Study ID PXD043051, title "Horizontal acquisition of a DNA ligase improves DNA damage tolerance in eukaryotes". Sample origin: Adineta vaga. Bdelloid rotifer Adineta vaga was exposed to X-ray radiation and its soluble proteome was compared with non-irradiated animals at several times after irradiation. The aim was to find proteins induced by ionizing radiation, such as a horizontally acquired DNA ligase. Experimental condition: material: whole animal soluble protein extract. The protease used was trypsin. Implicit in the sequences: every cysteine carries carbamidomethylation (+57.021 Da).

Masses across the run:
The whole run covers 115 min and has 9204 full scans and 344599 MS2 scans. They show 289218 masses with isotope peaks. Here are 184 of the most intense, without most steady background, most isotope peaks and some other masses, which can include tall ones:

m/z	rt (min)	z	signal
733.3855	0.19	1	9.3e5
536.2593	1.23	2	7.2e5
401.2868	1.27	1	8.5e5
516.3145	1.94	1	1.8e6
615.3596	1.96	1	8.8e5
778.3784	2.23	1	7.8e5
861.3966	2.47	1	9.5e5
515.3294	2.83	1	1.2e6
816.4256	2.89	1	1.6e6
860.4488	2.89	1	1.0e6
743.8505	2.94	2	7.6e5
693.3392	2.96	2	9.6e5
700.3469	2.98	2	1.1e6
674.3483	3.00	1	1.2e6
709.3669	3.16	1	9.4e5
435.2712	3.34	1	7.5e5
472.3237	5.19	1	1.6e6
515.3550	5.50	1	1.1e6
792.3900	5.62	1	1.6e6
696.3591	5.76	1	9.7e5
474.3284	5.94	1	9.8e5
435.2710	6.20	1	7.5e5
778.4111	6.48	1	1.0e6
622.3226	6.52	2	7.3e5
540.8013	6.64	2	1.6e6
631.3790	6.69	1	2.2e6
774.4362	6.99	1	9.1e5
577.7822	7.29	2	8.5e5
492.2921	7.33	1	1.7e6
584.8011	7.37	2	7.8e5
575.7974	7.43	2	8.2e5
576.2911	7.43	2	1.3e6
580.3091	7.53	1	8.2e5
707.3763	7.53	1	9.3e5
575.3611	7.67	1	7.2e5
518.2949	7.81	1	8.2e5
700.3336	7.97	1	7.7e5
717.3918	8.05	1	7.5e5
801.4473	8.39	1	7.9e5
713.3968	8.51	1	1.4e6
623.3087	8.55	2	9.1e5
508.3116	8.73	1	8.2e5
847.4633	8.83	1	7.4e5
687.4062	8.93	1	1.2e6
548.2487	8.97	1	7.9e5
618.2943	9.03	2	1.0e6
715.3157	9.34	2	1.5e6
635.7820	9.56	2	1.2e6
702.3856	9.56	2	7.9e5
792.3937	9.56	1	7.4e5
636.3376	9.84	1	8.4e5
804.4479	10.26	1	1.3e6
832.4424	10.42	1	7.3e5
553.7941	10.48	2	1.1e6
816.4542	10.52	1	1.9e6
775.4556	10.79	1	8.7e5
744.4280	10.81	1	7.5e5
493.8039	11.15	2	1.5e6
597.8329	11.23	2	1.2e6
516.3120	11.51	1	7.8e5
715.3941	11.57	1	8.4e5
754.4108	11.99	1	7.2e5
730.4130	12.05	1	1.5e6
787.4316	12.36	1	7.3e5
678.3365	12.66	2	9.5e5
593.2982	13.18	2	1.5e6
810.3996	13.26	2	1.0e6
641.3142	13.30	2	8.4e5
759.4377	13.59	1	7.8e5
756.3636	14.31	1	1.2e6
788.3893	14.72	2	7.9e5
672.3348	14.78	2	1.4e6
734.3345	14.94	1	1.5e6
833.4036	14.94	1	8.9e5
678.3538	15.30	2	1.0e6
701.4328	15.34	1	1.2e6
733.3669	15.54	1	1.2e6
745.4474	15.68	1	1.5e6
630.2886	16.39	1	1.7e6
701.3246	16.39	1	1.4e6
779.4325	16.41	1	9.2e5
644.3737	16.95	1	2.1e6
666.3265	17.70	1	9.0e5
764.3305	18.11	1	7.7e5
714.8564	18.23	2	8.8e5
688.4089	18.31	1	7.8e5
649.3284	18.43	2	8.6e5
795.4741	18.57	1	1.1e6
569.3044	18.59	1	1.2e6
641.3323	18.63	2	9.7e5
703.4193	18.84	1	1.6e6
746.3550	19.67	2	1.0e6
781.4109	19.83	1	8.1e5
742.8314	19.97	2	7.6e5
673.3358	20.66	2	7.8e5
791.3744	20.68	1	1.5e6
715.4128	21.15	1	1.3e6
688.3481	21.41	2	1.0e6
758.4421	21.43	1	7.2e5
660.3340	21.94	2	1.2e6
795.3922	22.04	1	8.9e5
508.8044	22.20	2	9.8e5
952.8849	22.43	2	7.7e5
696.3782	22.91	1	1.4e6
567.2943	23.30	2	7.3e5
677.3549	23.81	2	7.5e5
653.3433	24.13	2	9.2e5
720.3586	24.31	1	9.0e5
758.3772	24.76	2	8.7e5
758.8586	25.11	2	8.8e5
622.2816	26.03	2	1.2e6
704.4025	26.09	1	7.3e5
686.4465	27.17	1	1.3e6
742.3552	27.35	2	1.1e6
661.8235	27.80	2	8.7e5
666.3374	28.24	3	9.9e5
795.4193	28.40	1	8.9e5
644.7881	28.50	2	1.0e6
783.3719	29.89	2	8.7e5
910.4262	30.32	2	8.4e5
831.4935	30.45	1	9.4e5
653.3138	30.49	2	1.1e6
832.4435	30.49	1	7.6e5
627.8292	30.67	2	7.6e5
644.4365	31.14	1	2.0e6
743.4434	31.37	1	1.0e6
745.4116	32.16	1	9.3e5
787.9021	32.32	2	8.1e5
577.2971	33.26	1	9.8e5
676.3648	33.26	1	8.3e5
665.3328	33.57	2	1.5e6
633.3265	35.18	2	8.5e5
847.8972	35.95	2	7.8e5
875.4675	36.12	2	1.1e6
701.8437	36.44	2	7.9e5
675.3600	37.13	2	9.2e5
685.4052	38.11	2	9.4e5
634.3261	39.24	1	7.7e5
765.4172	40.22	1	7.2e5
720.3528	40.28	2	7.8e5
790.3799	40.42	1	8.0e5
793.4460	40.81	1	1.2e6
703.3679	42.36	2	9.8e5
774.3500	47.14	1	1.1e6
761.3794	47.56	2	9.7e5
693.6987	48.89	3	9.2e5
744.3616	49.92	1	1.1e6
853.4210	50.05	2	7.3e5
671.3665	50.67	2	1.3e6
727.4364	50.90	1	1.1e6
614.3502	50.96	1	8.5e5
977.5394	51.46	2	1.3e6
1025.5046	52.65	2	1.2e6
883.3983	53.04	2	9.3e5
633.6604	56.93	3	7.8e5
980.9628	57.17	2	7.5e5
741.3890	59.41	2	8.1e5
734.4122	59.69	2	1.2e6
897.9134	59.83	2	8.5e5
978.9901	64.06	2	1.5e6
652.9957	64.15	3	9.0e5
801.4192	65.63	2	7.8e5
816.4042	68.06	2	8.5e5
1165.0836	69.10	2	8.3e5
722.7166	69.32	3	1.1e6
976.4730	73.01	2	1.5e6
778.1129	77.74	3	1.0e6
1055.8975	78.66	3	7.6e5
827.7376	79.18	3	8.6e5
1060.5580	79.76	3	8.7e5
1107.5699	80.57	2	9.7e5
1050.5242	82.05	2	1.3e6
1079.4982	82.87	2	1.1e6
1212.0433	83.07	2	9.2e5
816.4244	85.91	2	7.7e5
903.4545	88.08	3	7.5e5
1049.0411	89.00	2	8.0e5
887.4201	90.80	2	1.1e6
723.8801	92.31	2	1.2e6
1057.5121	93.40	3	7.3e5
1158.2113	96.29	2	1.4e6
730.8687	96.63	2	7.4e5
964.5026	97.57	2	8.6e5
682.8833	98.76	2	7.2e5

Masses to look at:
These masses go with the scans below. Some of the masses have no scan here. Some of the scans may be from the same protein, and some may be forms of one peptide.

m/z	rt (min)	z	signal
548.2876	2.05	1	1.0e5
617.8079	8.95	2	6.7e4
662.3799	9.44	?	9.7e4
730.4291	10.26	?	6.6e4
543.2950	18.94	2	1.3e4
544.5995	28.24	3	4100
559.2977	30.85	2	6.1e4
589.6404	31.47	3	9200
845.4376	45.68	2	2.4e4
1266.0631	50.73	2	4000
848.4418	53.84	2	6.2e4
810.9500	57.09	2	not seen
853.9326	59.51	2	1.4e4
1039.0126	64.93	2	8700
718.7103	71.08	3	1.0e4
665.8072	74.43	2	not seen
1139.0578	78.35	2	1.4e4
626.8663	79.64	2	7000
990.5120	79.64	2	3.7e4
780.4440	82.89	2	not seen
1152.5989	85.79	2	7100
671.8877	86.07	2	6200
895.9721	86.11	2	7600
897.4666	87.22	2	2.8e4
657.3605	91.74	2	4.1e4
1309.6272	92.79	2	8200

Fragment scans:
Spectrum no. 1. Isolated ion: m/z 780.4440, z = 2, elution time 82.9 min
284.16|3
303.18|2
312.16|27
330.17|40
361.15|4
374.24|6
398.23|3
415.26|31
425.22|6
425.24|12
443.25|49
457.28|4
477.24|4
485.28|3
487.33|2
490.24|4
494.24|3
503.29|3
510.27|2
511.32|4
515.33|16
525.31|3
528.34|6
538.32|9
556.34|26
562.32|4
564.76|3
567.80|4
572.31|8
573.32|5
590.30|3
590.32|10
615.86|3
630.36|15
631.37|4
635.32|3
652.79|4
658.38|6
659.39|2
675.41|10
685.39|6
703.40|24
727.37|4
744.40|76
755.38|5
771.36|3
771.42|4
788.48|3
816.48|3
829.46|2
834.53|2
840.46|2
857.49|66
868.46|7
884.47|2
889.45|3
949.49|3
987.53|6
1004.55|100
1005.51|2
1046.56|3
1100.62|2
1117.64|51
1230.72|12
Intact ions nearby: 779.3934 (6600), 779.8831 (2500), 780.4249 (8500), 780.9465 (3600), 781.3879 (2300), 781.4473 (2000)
Best candidate: LSEIIFLNDVIQR, 0.99
Fragment annotation: 303.18: y2, 312.16: b3-H2O, 330.17: b3, 374.24: int IIF, 415.26: a4, 425.24: b4-H2O, 443.25: b4, 487.33: int IIFL, 503.29: int EIIF, 515.33: y4, 528.34: a5, 538.32: b5-H2O, 556.34: b5, 615.86: y10²⁺, 630.36: y5, 675.41: a6, 685.39: b6-H2O, 703.40: b6, 727.37: y6-NH3, 744.40: y6, 816.48: b7, 840.46: y7-NH3, 857.49: y7, 987.53: y8-NH3, 1004.55: y8, 1100.62: y9-NH3, 1117.64: y9, 1230.72: y10

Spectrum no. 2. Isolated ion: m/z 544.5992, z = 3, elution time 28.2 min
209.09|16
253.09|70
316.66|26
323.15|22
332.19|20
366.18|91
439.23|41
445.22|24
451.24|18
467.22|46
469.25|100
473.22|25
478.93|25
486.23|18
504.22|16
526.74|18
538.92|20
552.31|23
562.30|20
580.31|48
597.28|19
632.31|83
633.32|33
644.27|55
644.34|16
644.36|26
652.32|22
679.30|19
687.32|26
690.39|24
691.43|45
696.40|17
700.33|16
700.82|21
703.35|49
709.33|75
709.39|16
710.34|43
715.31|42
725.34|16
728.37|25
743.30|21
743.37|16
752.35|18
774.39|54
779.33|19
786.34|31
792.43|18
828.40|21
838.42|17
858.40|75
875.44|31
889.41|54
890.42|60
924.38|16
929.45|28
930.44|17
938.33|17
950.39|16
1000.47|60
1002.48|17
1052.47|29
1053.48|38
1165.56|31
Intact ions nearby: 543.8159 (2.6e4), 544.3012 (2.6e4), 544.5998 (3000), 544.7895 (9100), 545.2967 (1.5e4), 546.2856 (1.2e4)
Best candidate: TIDHLYDAAYHGQK, 0.99
Fragment annotation: 253.09: int DH, 316.66: y5²⁺, 332.19: y3, 439.23: a4, 445.22: y8²⁺, 451.24: y4-H2O, 467.22: b4, 469.25: y4, 473.22: y12³⁺, 526.74: y9²⁺, 538.92: prec-NH3³⁺, 552.31: a5, 562.30: b5-H2O, 580.31: b5, 632.31: y5, 679.30: b12²⁺, 700.33: y12-H2O²⁺, 700.82: y12-NH3²⁺, 703.35: y6, 709.33: y12²⁺, 743.37: b6, 774.39: y7, 858.40: b7, 889.41: y8, 890.42: y8 isotope, 929.45: b8, 1000.47: b9, 1052.47: y9, 1053.48: y9 isotope, 1165.56: y10

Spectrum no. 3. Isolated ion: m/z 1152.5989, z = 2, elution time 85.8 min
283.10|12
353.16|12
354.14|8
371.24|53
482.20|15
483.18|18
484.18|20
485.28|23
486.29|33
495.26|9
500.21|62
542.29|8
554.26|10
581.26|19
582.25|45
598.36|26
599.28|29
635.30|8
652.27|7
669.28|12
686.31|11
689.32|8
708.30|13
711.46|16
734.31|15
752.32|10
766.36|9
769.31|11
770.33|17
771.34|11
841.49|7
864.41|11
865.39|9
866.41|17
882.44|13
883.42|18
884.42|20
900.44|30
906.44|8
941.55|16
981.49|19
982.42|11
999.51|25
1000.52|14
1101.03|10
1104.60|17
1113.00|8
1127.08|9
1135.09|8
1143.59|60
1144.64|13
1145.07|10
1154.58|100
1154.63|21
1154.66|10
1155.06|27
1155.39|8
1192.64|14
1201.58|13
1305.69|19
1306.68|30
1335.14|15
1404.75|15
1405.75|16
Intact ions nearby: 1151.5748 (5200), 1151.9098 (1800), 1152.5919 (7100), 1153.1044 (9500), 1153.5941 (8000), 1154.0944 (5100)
Best candidate: QGNAEVSTLVNSYTEILNPVR, 0.99
Fragment annotation: 283.10: b3-NH3, 353.16: b4-H2O, 354.14: b4-NH3, 371.24: y3, 482.20: b5-H2O, 483.18: b5-NH3, 485.28: y4, 500.21: b5, 581.26: b6-H2O, 582.25: b6-NH3, 598.36: y5, 599.28: b6, 669.28: b7-NH3, 686.31: b7, 711.46: y6, 770.33: b8-NH3, 882.44: b9-H2O, 883.42: b9-NH3, 884.42: b9-NH3 isotope, 900.44: b9, 941.55: y8, 981.49: b10-H2O, 999.51: b10, 1104.60: y9, 1143.59: prec-H2O²⁺, 1305.69: y11, 1404.75: y12, 1405.75: y12 isotope

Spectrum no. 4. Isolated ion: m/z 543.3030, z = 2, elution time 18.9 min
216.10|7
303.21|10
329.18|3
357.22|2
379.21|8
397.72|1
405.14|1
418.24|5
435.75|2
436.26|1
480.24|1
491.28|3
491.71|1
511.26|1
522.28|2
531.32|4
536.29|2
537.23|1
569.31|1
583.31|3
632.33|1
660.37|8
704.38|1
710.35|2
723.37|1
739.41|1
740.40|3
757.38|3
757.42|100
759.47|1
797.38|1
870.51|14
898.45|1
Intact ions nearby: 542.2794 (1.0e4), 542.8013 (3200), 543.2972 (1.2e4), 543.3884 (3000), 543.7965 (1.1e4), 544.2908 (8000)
Best candidate: SQIPEIDKR, 0.95
Fragment annotation: 216.10: b2, 303.21: y2, 329.18: b3, 357.22: int IDK, 379.21: y6²⁺, 418.24: y3, 435.75: y7²⁺, 491.28: y8-NH3²⁺, 531.32: y4, 583.31: int PEIDK, 660.37: y5, 739.41: y6-H2O, 740.40: y6-NH3, 757.42: y6, 870.51: y7

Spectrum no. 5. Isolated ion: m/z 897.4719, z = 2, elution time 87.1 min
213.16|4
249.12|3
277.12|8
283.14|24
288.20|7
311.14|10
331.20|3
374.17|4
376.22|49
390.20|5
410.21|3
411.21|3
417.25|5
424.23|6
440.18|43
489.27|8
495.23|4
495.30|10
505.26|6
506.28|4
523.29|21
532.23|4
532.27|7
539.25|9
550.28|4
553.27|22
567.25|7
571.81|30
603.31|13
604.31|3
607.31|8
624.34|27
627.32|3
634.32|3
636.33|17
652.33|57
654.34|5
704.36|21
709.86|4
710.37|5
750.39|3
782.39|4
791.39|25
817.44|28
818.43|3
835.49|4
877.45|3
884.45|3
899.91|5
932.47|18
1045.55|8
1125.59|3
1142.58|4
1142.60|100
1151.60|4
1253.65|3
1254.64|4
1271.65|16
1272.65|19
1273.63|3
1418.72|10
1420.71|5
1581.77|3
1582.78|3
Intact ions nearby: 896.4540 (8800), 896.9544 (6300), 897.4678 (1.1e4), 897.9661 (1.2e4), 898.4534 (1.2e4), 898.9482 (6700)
Best candidate: LVYFEPLDLTADEIR, 0.99
Fragment annotation: 213.16: b2, 249.12: int FE-CO, 277.12: int FE, 283.14: int YF-CO, 288.20: y2, 311.14: int YF, 374.17: int FEP, 376.22: b3, 410.21: int VYF, 417.25: y3, 440.18: int YFE, 495.30: a4, 523.29: b4, 532.27: y4, 539.25: int VYFE, 571.81: y10²⁺, 603.31: y5, 624.34: a5, 627.32: y11-H2O²⁺, 634.32: b5-H2O, 636.33: y11²⁺, 652.33: b5, 704.36: y6, 709.86: y12²⁺, 782.39: y13-H2O²⁺, 791.39: y13²⁺, 817.44: y7, 932.47: y8, 1045.55: y9, 1125.59: y10-NH3, 1142.60: y10, 1253.65: y11-H2O, 1254.64: y11-NH3, 1271.65: y11, 1272.65: y11 isotope, 1418.72: y12, 1581.77: y13, 1582.78: y13 isotope

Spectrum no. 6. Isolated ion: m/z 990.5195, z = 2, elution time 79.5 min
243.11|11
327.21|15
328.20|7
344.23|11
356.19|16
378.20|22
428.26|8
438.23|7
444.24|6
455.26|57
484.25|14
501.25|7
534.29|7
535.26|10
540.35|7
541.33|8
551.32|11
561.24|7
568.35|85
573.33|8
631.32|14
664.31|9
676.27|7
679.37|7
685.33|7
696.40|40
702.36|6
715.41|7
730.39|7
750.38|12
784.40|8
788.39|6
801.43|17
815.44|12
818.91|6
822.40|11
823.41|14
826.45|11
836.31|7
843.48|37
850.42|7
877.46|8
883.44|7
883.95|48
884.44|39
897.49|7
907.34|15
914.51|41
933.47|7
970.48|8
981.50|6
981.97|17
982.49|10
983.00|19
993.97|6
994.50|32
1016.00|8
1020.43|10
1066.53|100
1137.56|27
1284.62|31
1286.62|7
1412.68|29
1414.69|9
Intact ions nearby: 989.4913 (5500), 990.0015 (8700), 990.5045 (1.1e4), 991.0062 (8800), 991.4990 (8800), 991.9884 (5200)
Best candidate: VINQIQFAPFSSLEMQK, 0.99
Fragment annotation: 243.11: int NQ, 327.21: b3, 356.19: int INQ, 438.23: b4-NH3, 455.26: b4, 484.25: int NQIQ, 535.26: y4, 540.35: a5, 551.32: b5-NH3, 568.35: b5, 679.37: b6-NH3, 696.40: b6, 818.91: y14-NH3²⁺, 822.40: y7, 826.45: b7-NH3, 843.48: b7, 884.44: y15²⁺, 897.49: b8-NH3, 914.51: b8, 981.50: prec-H2O²⁺, 1066.53: y9, 1137.56: y10, 1284.62: y11, 1412.68: y12

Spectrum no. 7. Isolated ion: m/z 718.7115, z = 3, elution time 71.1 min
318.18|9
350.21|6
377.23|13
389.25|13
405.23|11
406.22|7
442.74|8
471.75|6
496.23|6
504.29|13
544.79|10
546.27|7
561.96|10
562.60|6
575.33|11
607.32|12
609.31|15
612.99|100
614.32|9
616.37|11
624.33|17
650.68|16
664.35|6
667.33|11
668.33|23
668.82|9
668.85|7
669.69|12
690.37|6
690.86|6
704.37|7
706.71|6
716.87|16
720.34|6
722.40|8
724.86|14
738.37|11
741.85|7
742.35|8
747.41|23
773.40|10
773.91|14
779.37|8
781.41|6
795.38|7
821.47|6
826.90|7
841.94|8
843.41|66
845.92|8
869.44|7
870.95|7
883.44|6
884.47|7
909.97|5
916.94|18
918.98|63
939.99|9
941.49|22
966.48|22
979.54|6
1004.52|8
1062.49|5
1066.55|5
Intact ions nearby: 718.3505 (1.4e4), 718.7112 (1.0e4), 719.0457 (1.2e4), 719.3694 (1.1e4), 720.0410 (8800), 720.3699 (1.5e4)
Best candidate: FGLPGHIVASSFGHMNLLEK, 0.99
Fragment annotation: 318.18: b3, 405.23: int LPGH, 442.74: y7²⁺, 496.23: int HMNL, 504.29: int PGHIV, 544.79: y9²⁺, 575.33: int PGHIVA, 607.32: b12²⁺, 609.31: b6, 612.99: y17³⁺, 616.37: y5, 650.68: y18³⁺, 667.33: y12²⁺, 669.69: y19³⁺, 704.37: b14²⁺, 716.87: y13²⁺, 722.40: b7, 747.41: y6, 773.40: y14²⁺, 773.91: y14²⁺ isotope, 821.47: b8, 826.90: b16²⁺, 841.94: y15²⁺, 883.44: b17²⁺, 884.47: y7, 909.97: y17-H2O²⁺, 918.98: y17²⁺, 939.99: b18²⁺, 941.49: y8, 979.54: b10, 1004.52: b19²⁺

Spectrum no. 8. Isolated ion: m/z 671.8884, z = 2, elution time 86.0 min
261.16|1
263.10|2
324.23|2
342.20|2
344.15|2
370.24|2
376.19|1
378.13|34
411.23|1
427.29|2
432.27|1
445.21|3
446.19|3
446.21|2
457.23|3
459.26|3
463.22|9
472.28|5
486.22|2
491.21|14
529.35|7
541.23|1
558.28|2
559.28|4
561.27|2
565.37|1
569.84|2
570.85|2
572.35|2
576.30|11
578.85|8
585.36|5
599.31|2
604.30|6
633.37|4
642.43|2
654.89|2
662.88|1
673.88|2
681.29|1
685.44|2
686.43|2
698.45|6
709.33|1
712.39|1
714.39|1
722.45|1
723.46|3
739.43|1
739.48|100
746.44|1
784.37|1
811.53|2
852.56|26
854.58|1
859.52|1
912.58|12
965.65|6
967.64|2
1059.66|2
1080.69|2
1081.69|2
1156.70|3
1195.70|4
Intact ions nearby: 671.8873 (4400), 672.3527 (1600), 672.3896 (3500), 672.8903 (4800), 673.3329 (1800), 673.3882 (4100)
Best candidate: FDDLLPILIQR, 0.99
Fragment annotation: 263.10: b2, 342.20: int DLL, 370.24: y6²⁺, 378.13: b3, 457.23: int DDLL, 463.22: a4, 491.21: b4, 529.35: y4, 576.30: a5, 604.30: b5, 642.43: y5, 662.88: prec-H2O²⁺, 722.45: y6-NH3, 739.48: y6, 852.56: y7, 965.65: y8, 1080.69: y9, 1081.69: y9 isotope, 1195.70: y10

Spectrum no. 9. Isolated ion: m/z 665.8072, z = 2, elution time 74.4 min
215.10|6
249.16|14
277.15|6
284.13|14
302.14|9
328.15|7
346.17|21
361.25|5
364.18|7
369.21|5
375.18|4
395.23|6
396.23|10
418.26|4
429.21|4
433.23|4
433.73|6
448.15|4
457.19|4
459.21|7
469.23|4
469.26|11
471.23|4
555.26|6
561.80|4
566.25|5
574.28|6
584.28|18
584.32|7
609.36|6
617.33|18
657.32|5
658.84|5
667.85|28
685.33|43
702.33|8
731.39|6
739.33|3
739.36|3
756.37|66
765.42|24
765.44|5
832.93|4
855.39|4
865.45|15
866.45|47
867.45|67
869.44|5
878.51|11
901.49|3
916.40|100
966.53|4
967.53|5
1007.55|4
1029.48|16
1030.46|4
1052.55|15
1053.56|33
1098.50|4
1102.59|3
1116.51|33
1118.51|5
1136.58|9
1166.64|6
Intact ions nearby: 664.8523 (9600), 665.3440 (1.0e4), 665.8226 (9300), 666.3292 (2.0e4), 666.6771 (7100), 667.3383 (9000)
Best candidate: no reliable match

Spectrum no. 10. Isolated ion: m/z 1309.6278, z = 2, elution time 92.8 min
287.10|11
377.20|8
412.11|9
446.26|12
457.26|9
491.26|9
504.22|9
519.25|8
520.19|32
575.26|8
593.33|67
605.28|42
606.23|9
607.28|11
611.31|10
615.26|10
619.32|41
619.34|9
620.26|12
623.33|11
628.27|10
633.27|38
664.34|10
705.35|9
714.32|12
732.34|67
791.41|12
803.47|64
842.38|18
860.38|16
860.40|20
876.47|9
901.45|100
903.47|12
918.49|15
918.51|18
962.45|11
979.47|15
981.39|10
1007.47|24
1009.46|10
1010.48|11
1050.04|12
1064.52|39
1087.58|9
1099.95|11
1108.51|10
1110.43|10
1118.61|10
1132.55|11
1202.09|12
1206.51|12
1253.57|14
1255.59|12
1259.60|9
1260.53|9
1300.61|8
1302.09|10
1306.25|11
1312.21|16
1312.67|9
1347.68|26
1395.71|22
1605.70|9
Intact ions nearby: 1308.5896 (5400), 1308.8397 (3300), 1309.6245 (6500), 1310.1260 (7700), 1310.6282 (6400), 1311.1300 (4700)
Best candidate: TSTDDIVQFTYGGDSLDPIFLEGK, 0.99
Fragment annotation: 446.26: y4, 520.19: b5, 593.33: y5, 605.28: a6, 615.26: b6-H2O, 633.27: b6, 714.32: b7-H2O, 732.34: b7, 803.47: y7, 842.38: b8-H2O, 860.40: b8, 918.49: y8, 979.47: a9, 1007.47: b9, 1050.04: y19²⁺, 1108.51: b10, 1118.61: y10, 1253.57: b11-H2O, 1300.61: prec-H2O²⁺, 1347.68: y13

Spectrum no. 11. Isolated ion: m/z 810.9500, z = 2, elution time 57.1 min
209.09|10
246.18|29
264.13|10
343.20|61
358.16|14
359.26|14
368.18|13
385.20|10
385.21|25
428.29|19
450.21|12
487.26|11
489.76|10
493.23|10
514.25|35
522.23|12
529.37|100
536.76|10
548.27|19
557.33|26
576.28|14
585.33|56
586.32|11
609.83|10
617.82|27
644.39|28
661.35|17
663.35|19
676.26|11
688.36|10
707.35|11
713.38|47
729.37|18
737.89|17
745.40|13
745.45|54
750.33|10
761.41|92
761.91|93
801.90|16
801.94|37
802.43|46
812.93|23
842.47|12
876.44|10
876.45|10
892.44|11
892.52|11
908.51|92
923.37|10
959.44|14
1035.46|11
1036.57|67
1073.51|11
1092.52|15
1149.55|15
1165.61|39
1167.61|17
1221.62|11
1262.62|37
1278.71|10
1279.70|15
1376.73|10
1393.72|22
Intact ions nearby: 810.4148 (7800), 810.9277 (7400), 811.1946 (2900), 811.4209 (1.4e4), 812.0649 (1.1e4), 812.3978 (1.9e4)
Best candidate: VKDLEQYTDGLLVK, 0.99
Fragment annotation: 246.18: y2, 343.20: b3, 358.16: int DLE, 359.26: y3, 529.37: y5, 557.33: a5, 585.33: b5, 644.39: y6, 688.36: b12²⁺, 713.38: b6, 729.37: b13-NH3²⁺, 737.89: b13²⁺, 745.45: y7, 761.41: y13²⁺, 761.91: y13²⁺ isotope, 801.94: prec-H2O²⁺, 802.43: prec-NH3²⁺, 876.45: b7, 908.51: y8, 1036.57: y9, 1092.52: b9, 1149.55: b10, 1165.61: y10, 1262.62: b11, 1278.71: y11, 1393.72: y12

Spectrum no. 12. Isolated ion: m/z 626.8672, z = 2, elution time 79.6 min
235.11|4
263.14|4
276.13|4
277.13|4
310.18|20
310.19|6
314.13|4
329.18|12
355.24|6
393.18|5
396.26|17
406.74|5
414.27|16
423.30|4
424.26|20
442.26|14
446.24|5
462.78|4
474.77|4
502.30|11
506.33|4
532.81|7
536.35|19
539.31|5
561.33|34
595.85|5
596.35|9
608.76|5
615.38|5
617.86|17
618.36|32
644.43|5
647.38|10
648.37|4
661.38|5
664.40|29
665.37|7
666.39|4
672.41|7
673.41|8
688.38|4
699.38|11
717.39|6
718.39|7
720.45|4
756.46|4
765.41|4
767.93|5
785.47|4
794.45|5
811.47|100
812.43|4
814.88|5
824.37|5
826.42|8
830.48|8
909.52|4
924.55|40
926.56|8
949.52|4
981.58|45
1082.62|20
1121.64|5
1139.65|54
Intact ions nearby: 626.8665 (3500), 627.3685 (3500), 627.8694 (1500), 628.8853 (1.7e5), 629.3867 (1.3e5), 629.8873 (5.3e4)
Best candidate: IGTGIFQLLYK, 0.99
Fragment annotation: 276.13: int FQ, 310.18: y2, 329.18: b4, 355.24: int QLL, 414.27: a5, 424.26: b5-H2O, 442.26: b5, 446.24: int GIFQ, 462.78: y7²⁺, 502.30: int IFQL, 532.81: y9-H2O²⁺, 536.35: y4, 561.33: y10-H2O²⁺, 617.86: prec-H2O²⁺, 618.36: prec-NH3²⁺, 647.38: y5-NH3, 664.40: y5, 699.38: b7-H2O, 717.39: b7, 794.45: y6-NH3, 811.47: y6, 830.48: b8, 924.55: y7, 981.58: y8, 1082.62: y9, 1121.64: y10-H2O, 1139.65: y10

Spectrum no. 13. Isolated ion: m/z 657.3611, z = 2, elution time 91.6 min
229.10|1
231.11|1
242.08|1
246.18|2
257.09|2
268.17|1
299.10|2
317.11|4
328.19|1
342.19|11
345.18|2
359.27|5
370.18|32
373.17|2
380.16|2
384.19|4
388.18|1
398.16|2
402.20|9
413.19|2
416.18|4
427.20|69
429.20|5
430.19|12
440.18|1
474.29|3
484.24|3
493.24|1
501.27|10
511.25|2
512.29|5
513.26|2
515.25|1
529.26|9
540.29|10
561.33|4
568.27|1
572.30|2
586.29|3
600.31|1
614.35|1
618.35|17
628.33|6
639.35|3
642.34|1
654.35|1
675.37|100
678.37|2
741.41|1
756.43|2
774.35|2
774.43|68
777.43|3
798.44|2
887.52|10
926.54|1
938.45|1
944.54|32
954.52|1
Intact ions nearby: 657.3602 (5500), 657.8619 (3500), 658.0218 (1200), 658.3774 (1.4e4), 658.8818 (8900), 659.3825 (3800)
Best candidate: none found

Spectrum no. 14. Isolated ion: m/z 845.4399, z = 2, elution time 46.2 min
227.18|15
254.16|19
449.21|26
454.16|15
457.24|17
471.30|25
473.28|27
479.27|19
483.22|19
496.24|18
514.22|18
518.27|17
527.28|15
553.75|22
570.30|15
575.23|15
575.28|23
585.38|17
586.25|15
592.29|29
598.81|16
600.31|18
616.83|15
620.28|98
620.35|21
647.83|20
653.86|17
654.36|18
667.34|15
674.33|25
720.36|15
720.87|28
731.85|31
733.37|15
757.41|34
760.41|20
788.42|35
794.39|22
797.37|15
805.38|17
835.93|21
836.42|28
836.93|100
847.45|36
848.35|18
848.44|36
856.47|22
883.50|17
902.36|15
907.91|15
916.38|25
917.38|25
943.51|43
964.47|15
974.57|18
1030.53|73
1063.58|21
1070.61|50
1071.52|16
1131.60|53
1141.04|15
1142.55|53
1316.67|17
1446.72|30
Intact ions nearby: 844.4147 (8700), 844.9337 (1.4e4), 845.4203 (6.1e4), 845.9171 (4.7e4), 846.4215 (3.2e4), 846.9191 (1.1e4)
Best candidate: NGPDVHPGANFIINPK, 0.40
Fragment annotation: 449.21: int PDVH, 471.30: y4, 483.22: b5, 553.75: b11²⁺, 600.31: int PGANFI, 620.28: b6, 653.86: y12²⁺, 654.36: y12²⁺ isotope, 788.42: y15²⁺, 836.42: prec-H2O²⁺, 836.93: prec-NH3²⁺, 1070.61: y10, 1446.72: b14

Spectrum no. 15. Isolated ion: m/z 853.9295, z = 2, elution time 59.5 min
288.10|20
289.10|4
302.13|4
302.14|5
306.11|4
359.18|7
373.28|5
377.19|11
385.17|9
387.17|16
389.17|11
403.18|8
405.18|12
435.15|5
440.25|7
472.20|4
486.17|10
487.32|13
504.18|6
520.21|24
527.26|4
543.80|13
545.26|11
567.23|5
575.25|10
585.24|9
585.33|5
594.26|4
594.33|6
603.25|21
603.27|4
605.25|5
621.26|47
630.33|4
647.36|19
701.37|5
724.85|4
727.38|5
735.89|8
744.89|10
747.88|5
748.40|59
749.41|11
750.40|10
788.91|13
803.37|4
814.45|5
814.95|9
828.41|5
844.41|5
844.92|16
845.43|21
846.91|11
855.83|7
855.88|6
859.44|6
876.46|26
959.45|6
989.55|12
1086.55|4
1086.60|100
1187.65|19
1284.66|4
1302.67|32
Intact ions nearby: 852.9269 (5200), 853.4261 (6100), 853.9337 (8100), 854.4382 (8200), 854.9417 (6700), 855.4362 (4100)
Best candidate: MSSVDTPLQTCNLLK, 0.99
Fragment annotation: 288.10: b3-H2O, 302.14: int SVD, 306.11: b3, 373.28: y3, 377.19: a4, 387.17: b4-H2O, 389.17: int SSVD, 403.18: int SVDT, 405.18: b4, 440.25: int TPLQ, 487.32: y4, 504.18: int QTCN, 520.21: b5, 543.80: y9²⁺, 594.33: y10²⁺, 603.25: b6-H2O, 621.26: b6, 630.33: y5-NH3, 647.36: y5, 701.37: y12²⁺, 735.89: y13-H2O²⁺, 744.89: y13²⁺, 748.40: y6, 844.92: prec-H2O²⁺, 845.43: prec-H2O²⁺ isotope, 859.44: y7-NH3, 876.46: y7, 959.45: b9, 989.55: y8, 1086.60: y9, 1187.65: y10, 1284.66: y11-H2O, 1302.67: y11

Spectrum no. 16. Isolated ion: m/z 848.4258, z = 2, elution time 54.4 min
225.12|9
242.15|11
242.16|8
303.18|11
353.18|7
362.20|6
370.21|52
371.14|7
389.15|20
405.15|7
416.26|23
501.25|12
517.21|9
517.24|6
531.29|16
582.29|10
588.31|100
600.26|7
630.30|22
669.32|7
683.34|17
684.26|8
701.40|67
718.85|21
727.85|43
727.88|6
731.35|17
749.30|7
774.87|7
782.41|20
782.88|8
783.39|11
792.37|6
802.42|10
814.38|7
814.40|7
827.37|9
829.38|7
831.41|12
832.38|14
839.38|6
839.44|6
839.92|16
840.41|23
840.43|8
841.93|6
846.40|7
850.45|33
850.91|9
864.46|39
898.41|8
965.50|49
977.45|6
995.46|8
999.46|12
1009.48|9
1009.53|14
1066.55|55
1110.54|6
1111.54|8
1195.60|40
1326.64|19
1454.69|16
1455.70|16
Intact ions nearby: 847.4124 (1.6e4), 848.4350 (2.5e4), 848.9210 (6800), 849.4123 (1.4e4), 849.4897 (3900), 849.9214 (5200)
Best candidate: LQQMETTYLGDLQR, 0.99
Fragment annotation: 225.12: b2-NH3, 242.15: b2, 303.18: y2, 353.18: b3-NH3, 370.21: b3, 416.26: y3, 501.25: b4, 517.21: int QQME, 531.29: y4, 588.31: y5, 630.30: b5, 701.40: y6, 718.85: y12-H2O²⁺, 727.85: y12²⁺, 731.35: b6, 782.88: y13-H2O²⁺, 814.38: b7-H2O, 832.38: b7, 839.92: prec-NH3²⁺, 864.46: y7, 965.50: y8, 977.45: b8-H2O, 995.46: b8, 1066.55: y9, 1195.60: y10, 1326.64: y11, 1454.69: y12, 1455.70: y12 isotope

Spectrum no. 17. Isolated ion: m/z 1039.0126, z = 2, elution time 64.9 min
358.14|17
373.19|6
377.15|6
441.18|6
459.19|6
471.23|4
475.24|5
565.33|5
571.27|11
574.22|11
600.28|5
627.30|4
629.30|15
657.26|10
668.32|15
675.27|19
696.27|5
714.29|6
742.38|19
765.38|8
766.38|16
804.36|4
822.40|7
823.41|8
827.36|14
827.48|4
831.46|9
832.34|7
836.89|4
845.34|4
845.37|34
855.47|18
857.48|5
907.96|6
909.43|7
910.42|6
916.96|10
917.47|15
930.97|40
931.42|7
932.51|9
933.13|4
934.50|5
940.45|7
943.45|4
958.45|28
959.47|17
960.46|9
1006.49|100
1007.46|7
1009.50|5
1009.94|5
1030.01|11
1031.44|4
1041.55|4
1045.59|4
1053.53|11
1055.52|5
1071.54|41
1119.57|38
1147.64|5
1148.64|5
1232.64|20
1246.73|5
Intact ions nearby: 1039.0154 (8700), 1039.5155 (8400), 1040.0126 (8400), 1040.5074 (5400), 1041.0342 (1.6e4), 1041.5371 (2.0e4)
Best candidate: SEPMETGIILPP[Oxidation]GPAPPDDK, 0.35
Fragment annotation: 358.14: int EPM, 459.19: int PMET, 571.27: y5, 574.22: b5, 629.30: int PMETGI, 657.26: b6-H2O, 675.27: b6, 827.36: b8-H2O, 845.37: b8, 909.43: y9, 930.97: y18²⁺, 940.45: b9-H2O, 958.45: b9, 1006.49: y10, 1030.01: prec-H2O²⁺, 1053.53: b10-H2O, 1071.54: b10, 1119.57: y11, 1232.64: y12

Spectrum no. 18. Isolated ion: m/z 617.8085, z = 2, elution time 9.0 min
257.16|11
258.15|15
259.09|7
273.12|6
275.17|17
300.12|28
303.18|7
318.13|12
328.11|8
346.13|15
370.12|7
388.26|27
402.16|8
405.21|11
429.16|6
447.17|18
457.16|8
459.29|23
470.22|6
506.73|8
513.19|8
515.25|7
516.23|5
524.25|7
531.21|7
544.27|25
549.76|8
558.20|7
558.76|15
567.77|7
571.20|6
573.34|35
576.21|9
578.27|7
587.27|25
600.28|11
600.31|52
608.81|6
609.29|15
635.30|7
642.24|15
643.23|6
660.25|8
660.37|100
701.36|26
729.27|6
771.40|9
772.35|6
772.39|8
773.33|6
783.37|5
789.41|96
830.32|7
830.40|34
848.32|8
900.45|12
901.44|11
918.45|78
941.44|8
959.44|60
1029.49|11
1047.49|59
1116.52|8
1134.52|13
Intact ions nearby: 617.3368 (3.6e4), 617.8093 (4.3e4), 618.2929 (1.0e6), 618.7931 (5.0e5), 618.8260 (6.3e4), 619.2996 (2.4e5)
Best candidate: FKEETPAEQR, 0.99
Fragment annotation: 303.18: y2, 405.21: b3, 544.27: y9²⁺, 600.31: y5, 608.81: prec-H2O²⁺, 609.29: prec-NH3²⁺, 635.30: b5, 701.36: y6, 830.40: y7, 941.44: y8-H2O, 959.44: y8
Likely co-fragmented peptide: TSEEESNALQK/2 at m/z 618.29, with 275.17: y2, 318.13: b3, 388.26: y3, 447.17: b4, 459.29: y4, 573.34: y5, 576.21: b5, 660.37: y6, 789.41: y7, 848.32: b8, 918.45: y8, 1047.49: y9, 1134.52: y10

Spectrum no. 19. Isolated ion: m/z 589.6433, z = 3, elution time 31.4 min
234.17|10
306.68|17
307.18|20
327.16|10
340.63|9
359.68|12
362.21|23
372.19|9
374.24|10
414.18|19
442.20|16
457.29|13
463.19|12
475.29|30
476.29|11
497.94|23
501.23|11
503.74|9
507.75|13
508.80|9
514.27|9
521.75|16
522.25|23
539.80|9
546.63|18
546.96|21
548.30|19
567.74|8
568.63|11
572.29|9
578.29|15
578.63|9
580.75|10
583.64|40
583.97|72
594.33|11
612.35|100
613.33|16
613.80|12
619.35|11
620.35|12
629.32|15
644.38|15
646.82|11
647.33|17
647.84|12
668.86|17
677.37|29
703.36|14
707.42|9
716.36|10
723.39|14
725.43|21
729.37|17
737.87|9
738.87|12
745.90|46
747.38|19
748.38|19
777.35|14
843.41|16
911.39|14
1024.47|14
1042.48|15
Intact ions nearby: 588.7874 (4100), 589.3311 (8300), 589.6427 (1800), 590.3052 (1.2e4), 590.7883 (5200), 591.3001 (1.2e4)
Best candidate: EFHKEEELIHLSQK, 0.99
Fragment annotation: 306.68: y5²⁺, 327.16: b5-H2O²⁺, 362.21: y3, 414.18: b3, 475.29: y4, 521.75: b8²⁺, 539.80: y9-H2O²⁺, 546.63: y13³⁺, 546.96: y13³⁺ isotope, 578.29: b9²⁺, 583.64: prec-H2O³⁺, 583.97: prec-NH3³⁺, 594.33: y5-H2O, 612.35: y5, 613.33: y10²⁺, 646.82: b10²⁺, 668.86: y11-NH3²⁺, 677.37: y11²⁺, 703.36: b11²⁺, 707.42: y6-H2O, 725.43: y6, 737.87: b12-H2O²⁺, 745.90: y12²⁺, 911.39: b7-H2O, 1024.47: b8-H2O, 1042.48: b8

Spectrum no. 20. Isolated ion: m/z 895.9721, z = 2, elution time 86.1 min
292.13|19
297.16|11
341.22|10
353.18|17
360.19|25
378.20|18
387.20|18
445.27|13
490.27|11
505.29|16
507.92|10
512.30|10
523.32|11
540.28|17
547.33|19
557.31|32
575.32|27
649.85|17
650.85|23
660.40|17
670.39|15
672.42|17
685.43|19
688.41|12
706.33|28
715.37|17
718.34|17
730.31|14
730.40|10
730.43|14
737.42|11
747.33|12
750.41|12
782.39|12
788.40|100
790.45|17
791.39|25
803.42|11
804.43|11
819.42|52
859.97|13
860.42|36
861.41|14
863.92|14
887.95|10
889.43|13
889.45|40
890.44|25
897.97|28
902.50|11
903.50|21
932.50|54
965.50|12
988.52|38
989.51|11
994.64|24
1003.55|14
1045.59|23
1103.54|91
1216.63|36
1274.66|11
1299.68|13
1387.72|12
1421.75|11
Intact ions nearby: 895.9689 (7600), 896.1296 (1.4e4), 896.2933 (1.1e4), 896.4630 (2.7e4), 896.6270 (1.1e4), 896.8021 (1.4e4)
Best candidate: GFSIGLIDVTPGENLMK, 0.90
Fragment annotation: 292.13: b3, 387.20: b4-H2O, 505.29: y4, 547.33: a6, 557.31: b6-H2O, 575.32: b6, 670.39: b7-H2O, 688.41: b7, 750.41: y14²⁺, 788.40: y7, 803.42: b8, 889.45: y8, 902.50: b9, 988.52: y9, 1003.55: b10, 1103.54: y10, 1216.63: y11

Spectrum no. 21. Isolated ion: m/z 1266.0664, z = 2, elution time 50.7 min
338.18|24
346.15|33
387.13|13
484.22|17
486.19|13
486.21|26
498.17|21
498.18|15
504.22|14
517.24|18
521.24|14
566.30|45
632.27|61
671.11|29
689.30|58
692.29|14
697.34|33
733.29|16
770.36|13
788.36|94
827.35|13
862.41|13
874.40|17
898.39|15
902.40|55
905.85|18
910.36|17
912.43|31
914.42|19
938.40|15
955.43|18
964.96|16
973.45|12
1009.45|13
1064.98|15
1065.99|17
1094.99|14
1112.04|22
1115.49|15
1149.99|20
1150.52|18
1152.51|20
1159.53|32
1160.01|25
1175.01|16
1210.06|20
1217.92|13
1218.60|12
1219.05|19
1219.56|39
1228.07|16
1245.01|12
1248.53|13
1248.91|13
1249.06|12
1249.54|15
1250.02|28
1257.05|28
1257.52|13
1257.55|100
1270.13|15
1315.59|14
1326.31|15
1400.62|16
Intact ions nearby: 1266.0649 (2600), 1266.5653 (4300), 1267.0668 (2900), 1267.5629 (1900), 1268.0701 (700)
Best candidate: DVMGTQGVNANETTSNNTM[Oxidation]EVFR, 0.99
Fragment annotation: 346.15: b3, 486.21: b5-H2O, 504.22: b5, 632.27: b6, 689.30: b7, 697.34: y5, 770.36: b8-H2O, 788.36: b8, 902.40: b9, 912.43: y7, 955.43: b10-H2O, 973.45: b10, 1009.45: y8-NH3, 1064.98: y19²⁺, 1149.99: y21-H2O²⁺, 1150.52: y21-NH3²⁺, 1257.05: prec-H2O²⁺, 1257.55: prec-NH3²⁺, 1315.59: y11, 1400.62: b14-H2O

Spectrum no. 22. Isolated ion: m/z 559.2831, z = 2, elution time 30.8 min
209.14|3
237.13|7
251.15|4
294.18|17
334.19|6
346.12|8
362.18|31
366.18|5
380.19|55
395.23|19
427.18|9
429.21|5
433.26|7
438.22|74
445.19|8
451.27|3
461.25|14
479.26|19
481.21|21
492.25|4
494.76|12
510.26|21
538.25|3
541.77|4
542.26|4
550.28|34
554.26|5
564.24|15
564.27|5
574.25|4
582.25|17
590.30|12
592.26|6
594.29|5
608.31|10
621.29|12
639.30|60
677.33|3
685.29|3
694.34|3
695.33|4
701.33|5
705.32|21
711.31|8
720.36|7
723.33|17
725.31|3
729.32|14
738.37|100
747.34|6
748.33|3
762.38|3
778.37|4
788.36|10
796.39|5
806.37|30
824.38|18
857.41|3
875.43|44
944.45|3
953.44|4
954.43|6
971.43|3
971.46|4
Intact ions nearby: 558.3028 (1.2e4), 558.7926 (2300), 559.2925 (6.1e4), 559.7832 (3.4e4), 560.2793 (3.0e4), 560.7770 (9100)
Best candidate: IEHSIDEFK, 0.85; alternatively EIHSIDEFK, 0.05
Fragment annotation (first sequence): 294.18: y2, 362.18: b3-H2O, 380.19: b3, 429.21: y7-H2O²⁺, 438.22: y7²⁺, 445.19: int SIDE, 538.25: y4, 550.28: prec-H2O²⁺, 677.33: b6-H2O, 695.33: b6, 720.36: y6-H2O, 738.37: y6, 796.39: a7, 806.37: b7-H2O, 824.38: b7, 857.41: y7-H2O, 875.43: y7, 953.44: b8-H2O, 971.46: b8

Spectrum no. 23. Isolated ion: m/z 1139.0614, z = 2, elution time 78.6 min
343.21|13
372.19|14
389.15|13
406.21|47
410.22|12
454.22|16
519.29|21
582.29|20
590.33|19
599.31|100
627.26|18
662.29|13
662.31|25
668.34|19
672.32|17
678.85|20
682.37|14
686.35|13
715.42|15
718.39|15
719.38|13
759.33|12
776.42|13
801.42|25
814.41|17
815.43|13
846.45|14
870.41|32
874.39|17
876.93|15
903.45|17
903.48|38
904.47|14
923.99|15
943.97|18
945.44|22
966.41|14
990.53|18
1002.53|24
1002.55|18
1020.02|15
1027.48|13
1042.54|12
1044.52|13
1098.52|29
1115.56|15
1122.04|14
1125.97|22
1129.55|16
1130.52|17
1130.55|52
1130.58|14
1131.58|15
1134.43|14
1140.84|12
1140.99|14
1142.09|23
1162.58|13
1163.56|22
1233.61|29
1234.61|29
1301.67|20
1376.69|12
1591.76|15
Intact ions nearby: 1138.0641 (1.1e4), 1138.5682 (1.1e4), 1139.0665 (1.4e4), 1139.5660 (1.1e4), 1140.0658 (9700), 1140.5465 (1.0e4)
Best candidate: GSNINISQMVACVGQQAISGSR, 0.99
Fragment annotation: 372.19: b4, 406.21: y4, 519.29: y5, 582.29: b6-NH3, 590.33: y6, 599.31: b6, 668.34: b7-H2O, 686.35: b7, 718.39: y7, 814.41: b8, 846.45: y8, 903.45: y9, 945.44: b9, 1002.53: y10, 1027.48: b10-NH3, 1044.52: b10, 1098.52: b11-NH3, 1115.56: b11, 1130.55: prec-NH3²⁺, 1162.58: y11, 1233.61: y12, 1234.61: y12 isotope, 1591.76: y15

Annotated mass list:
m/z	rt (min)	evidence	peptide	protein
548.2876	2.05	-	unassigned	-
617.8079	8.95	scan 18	FKEETPAEQR	Uncharacterized protein (A0A815MQ88)
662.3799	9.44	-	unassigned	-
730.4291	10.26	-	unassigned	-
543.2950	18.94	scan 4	SQIPEIDKR	Uncharacterized protein (A0A815MQ88)
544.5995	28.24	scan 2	TIDHLYDAAYHGQK	DNA-directed RNA polymerase subunit (A0A813YA48)
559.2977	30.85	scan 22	IEHSIDEFK	U4/U6.U5 tri-snRNP-associated protein 1 (A0A813Q4M3)
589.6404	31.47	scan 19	EFHKEEELIHLSQK	WD repeat-containing protein 65 (A0A814NVQ6)
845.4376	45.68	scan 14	NGPDVHPGANFIINPK (only a guess)	DNA-directed RNA polymerase subunit (A0A813YA48), if the peptide is right
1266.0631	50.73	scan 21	DVMGTQGVNANETTSNNTM[Oxidation]EVFR	DNA-directed RNA polymerase subunit (A0A813YA48)
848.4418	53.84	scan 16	LQQMETTYLGDLQR	WD repeat-containing protein 65 (A0A814NVQ6)
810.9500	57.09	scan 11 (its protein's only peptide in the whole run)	VKDLEQYTDGLLVK	Rab11 family-interacting protein 1 (A0A814CTW5) (rests on one peptide)
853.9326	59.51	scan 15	MSSVDTPLQTCNLLK	U4/U6.U5 tri-snRNP-associated protein 1 (A0A813Q4M3)
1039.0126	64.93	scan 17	SEPMETGIILPP[Oxidation]GPAPPDDK (only a guess)	U4/U6.U5 tri-snRNP-associated protein 1 (A0A813Q4M3), if the peptide is right
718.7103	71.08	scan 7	FGLPGHIVASSFGHMNLLEK	pantothenate kinase (A0A819KEP0)
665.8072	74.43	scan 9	unassigned	-
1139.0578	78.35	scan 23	GSNINISQMVACVGQQAISGSR	DNA-directed RNA polymerase subunit (A0A813YA48)
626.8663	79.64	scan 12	IGTGIFQLLYK	a variant or close relative of DNA-directed RNA polymerase subunit (A0A813YA48)
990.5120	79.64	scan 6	VINQIQFAPFSSLEMQK	DNA-directed RNA polymerase subunit (A0A813YA48)
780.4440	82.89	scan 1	LSEIIFLNDVIQR	DNA-directed RNA polymerase subunit (A0A813YA48)
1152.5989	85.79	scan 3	QGNAEVSTLVNSYTEILNPVR	DNA-directed RNA polymerase subunit (A0A813YA48)
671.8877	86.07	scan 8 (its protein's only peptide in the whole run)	FDDLLPILIQR	Methyltransferase FkbM domain-containing protein (A0A814QDU0) (rests on one peptide)
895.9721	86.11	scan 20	GFSIGLIDVTPGENLMK	DNA-directed RNA polymerase subunit (A0A813YA48)
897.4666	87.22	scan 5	LVYFEPLDLTADEIR	pantothenate kinase (A0A819KEP0)
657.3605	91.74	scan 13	unassigned	-
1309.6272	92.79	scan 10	TSTDDIVQFTYGGDSLDPIFLEGK	DNA-directed RNA polymerase subunit (A0A813YA48) (or a close relative)

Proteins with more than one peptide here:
- Scans 1, 2, 3, 6, 10, 12, 20, 21 and 23: 9 peptides of DNA-directed RNA polymerase subunit (EDS130_LOCUS8800, A0A813YA48, Adineta ricciae) or of its close relatives. Scan 14 may belong here too.
- Scans 4 and 18: 2 peptides of Uncharacterized protein (EDS130_LOCUS9314, A0A815MQ88, Adineta ricciae). These scans cover residues 5-14 and 39-47 of its 116 residues.
- Scans 5 and 7: 2 peptides of pantothenate kinase (OXD698_LOCUS26289, A0A819KEP0, Adineta steineri). These scans cover residues 218-232 and 451-470 of its 573 residues.
- Scans 15 and 22: 2 peptides of U4/U6.U5 tri-snRNP-associated protein 1 (XAT740_LOCUS982, A0A813Q4M3, Adineta ricciae). These scans cover residues 213-221 and 748-762 of its 1213 residues. Scan 17 may belong here too.
- Scans 16 and 19: 2 peptides of WD repeat-containing protein 65 (JYZ213_LOCUS21180, A0A814NVQ6, Adineta steineri). These scans cover residues 780-793 and 852-865 of its 1317 residues.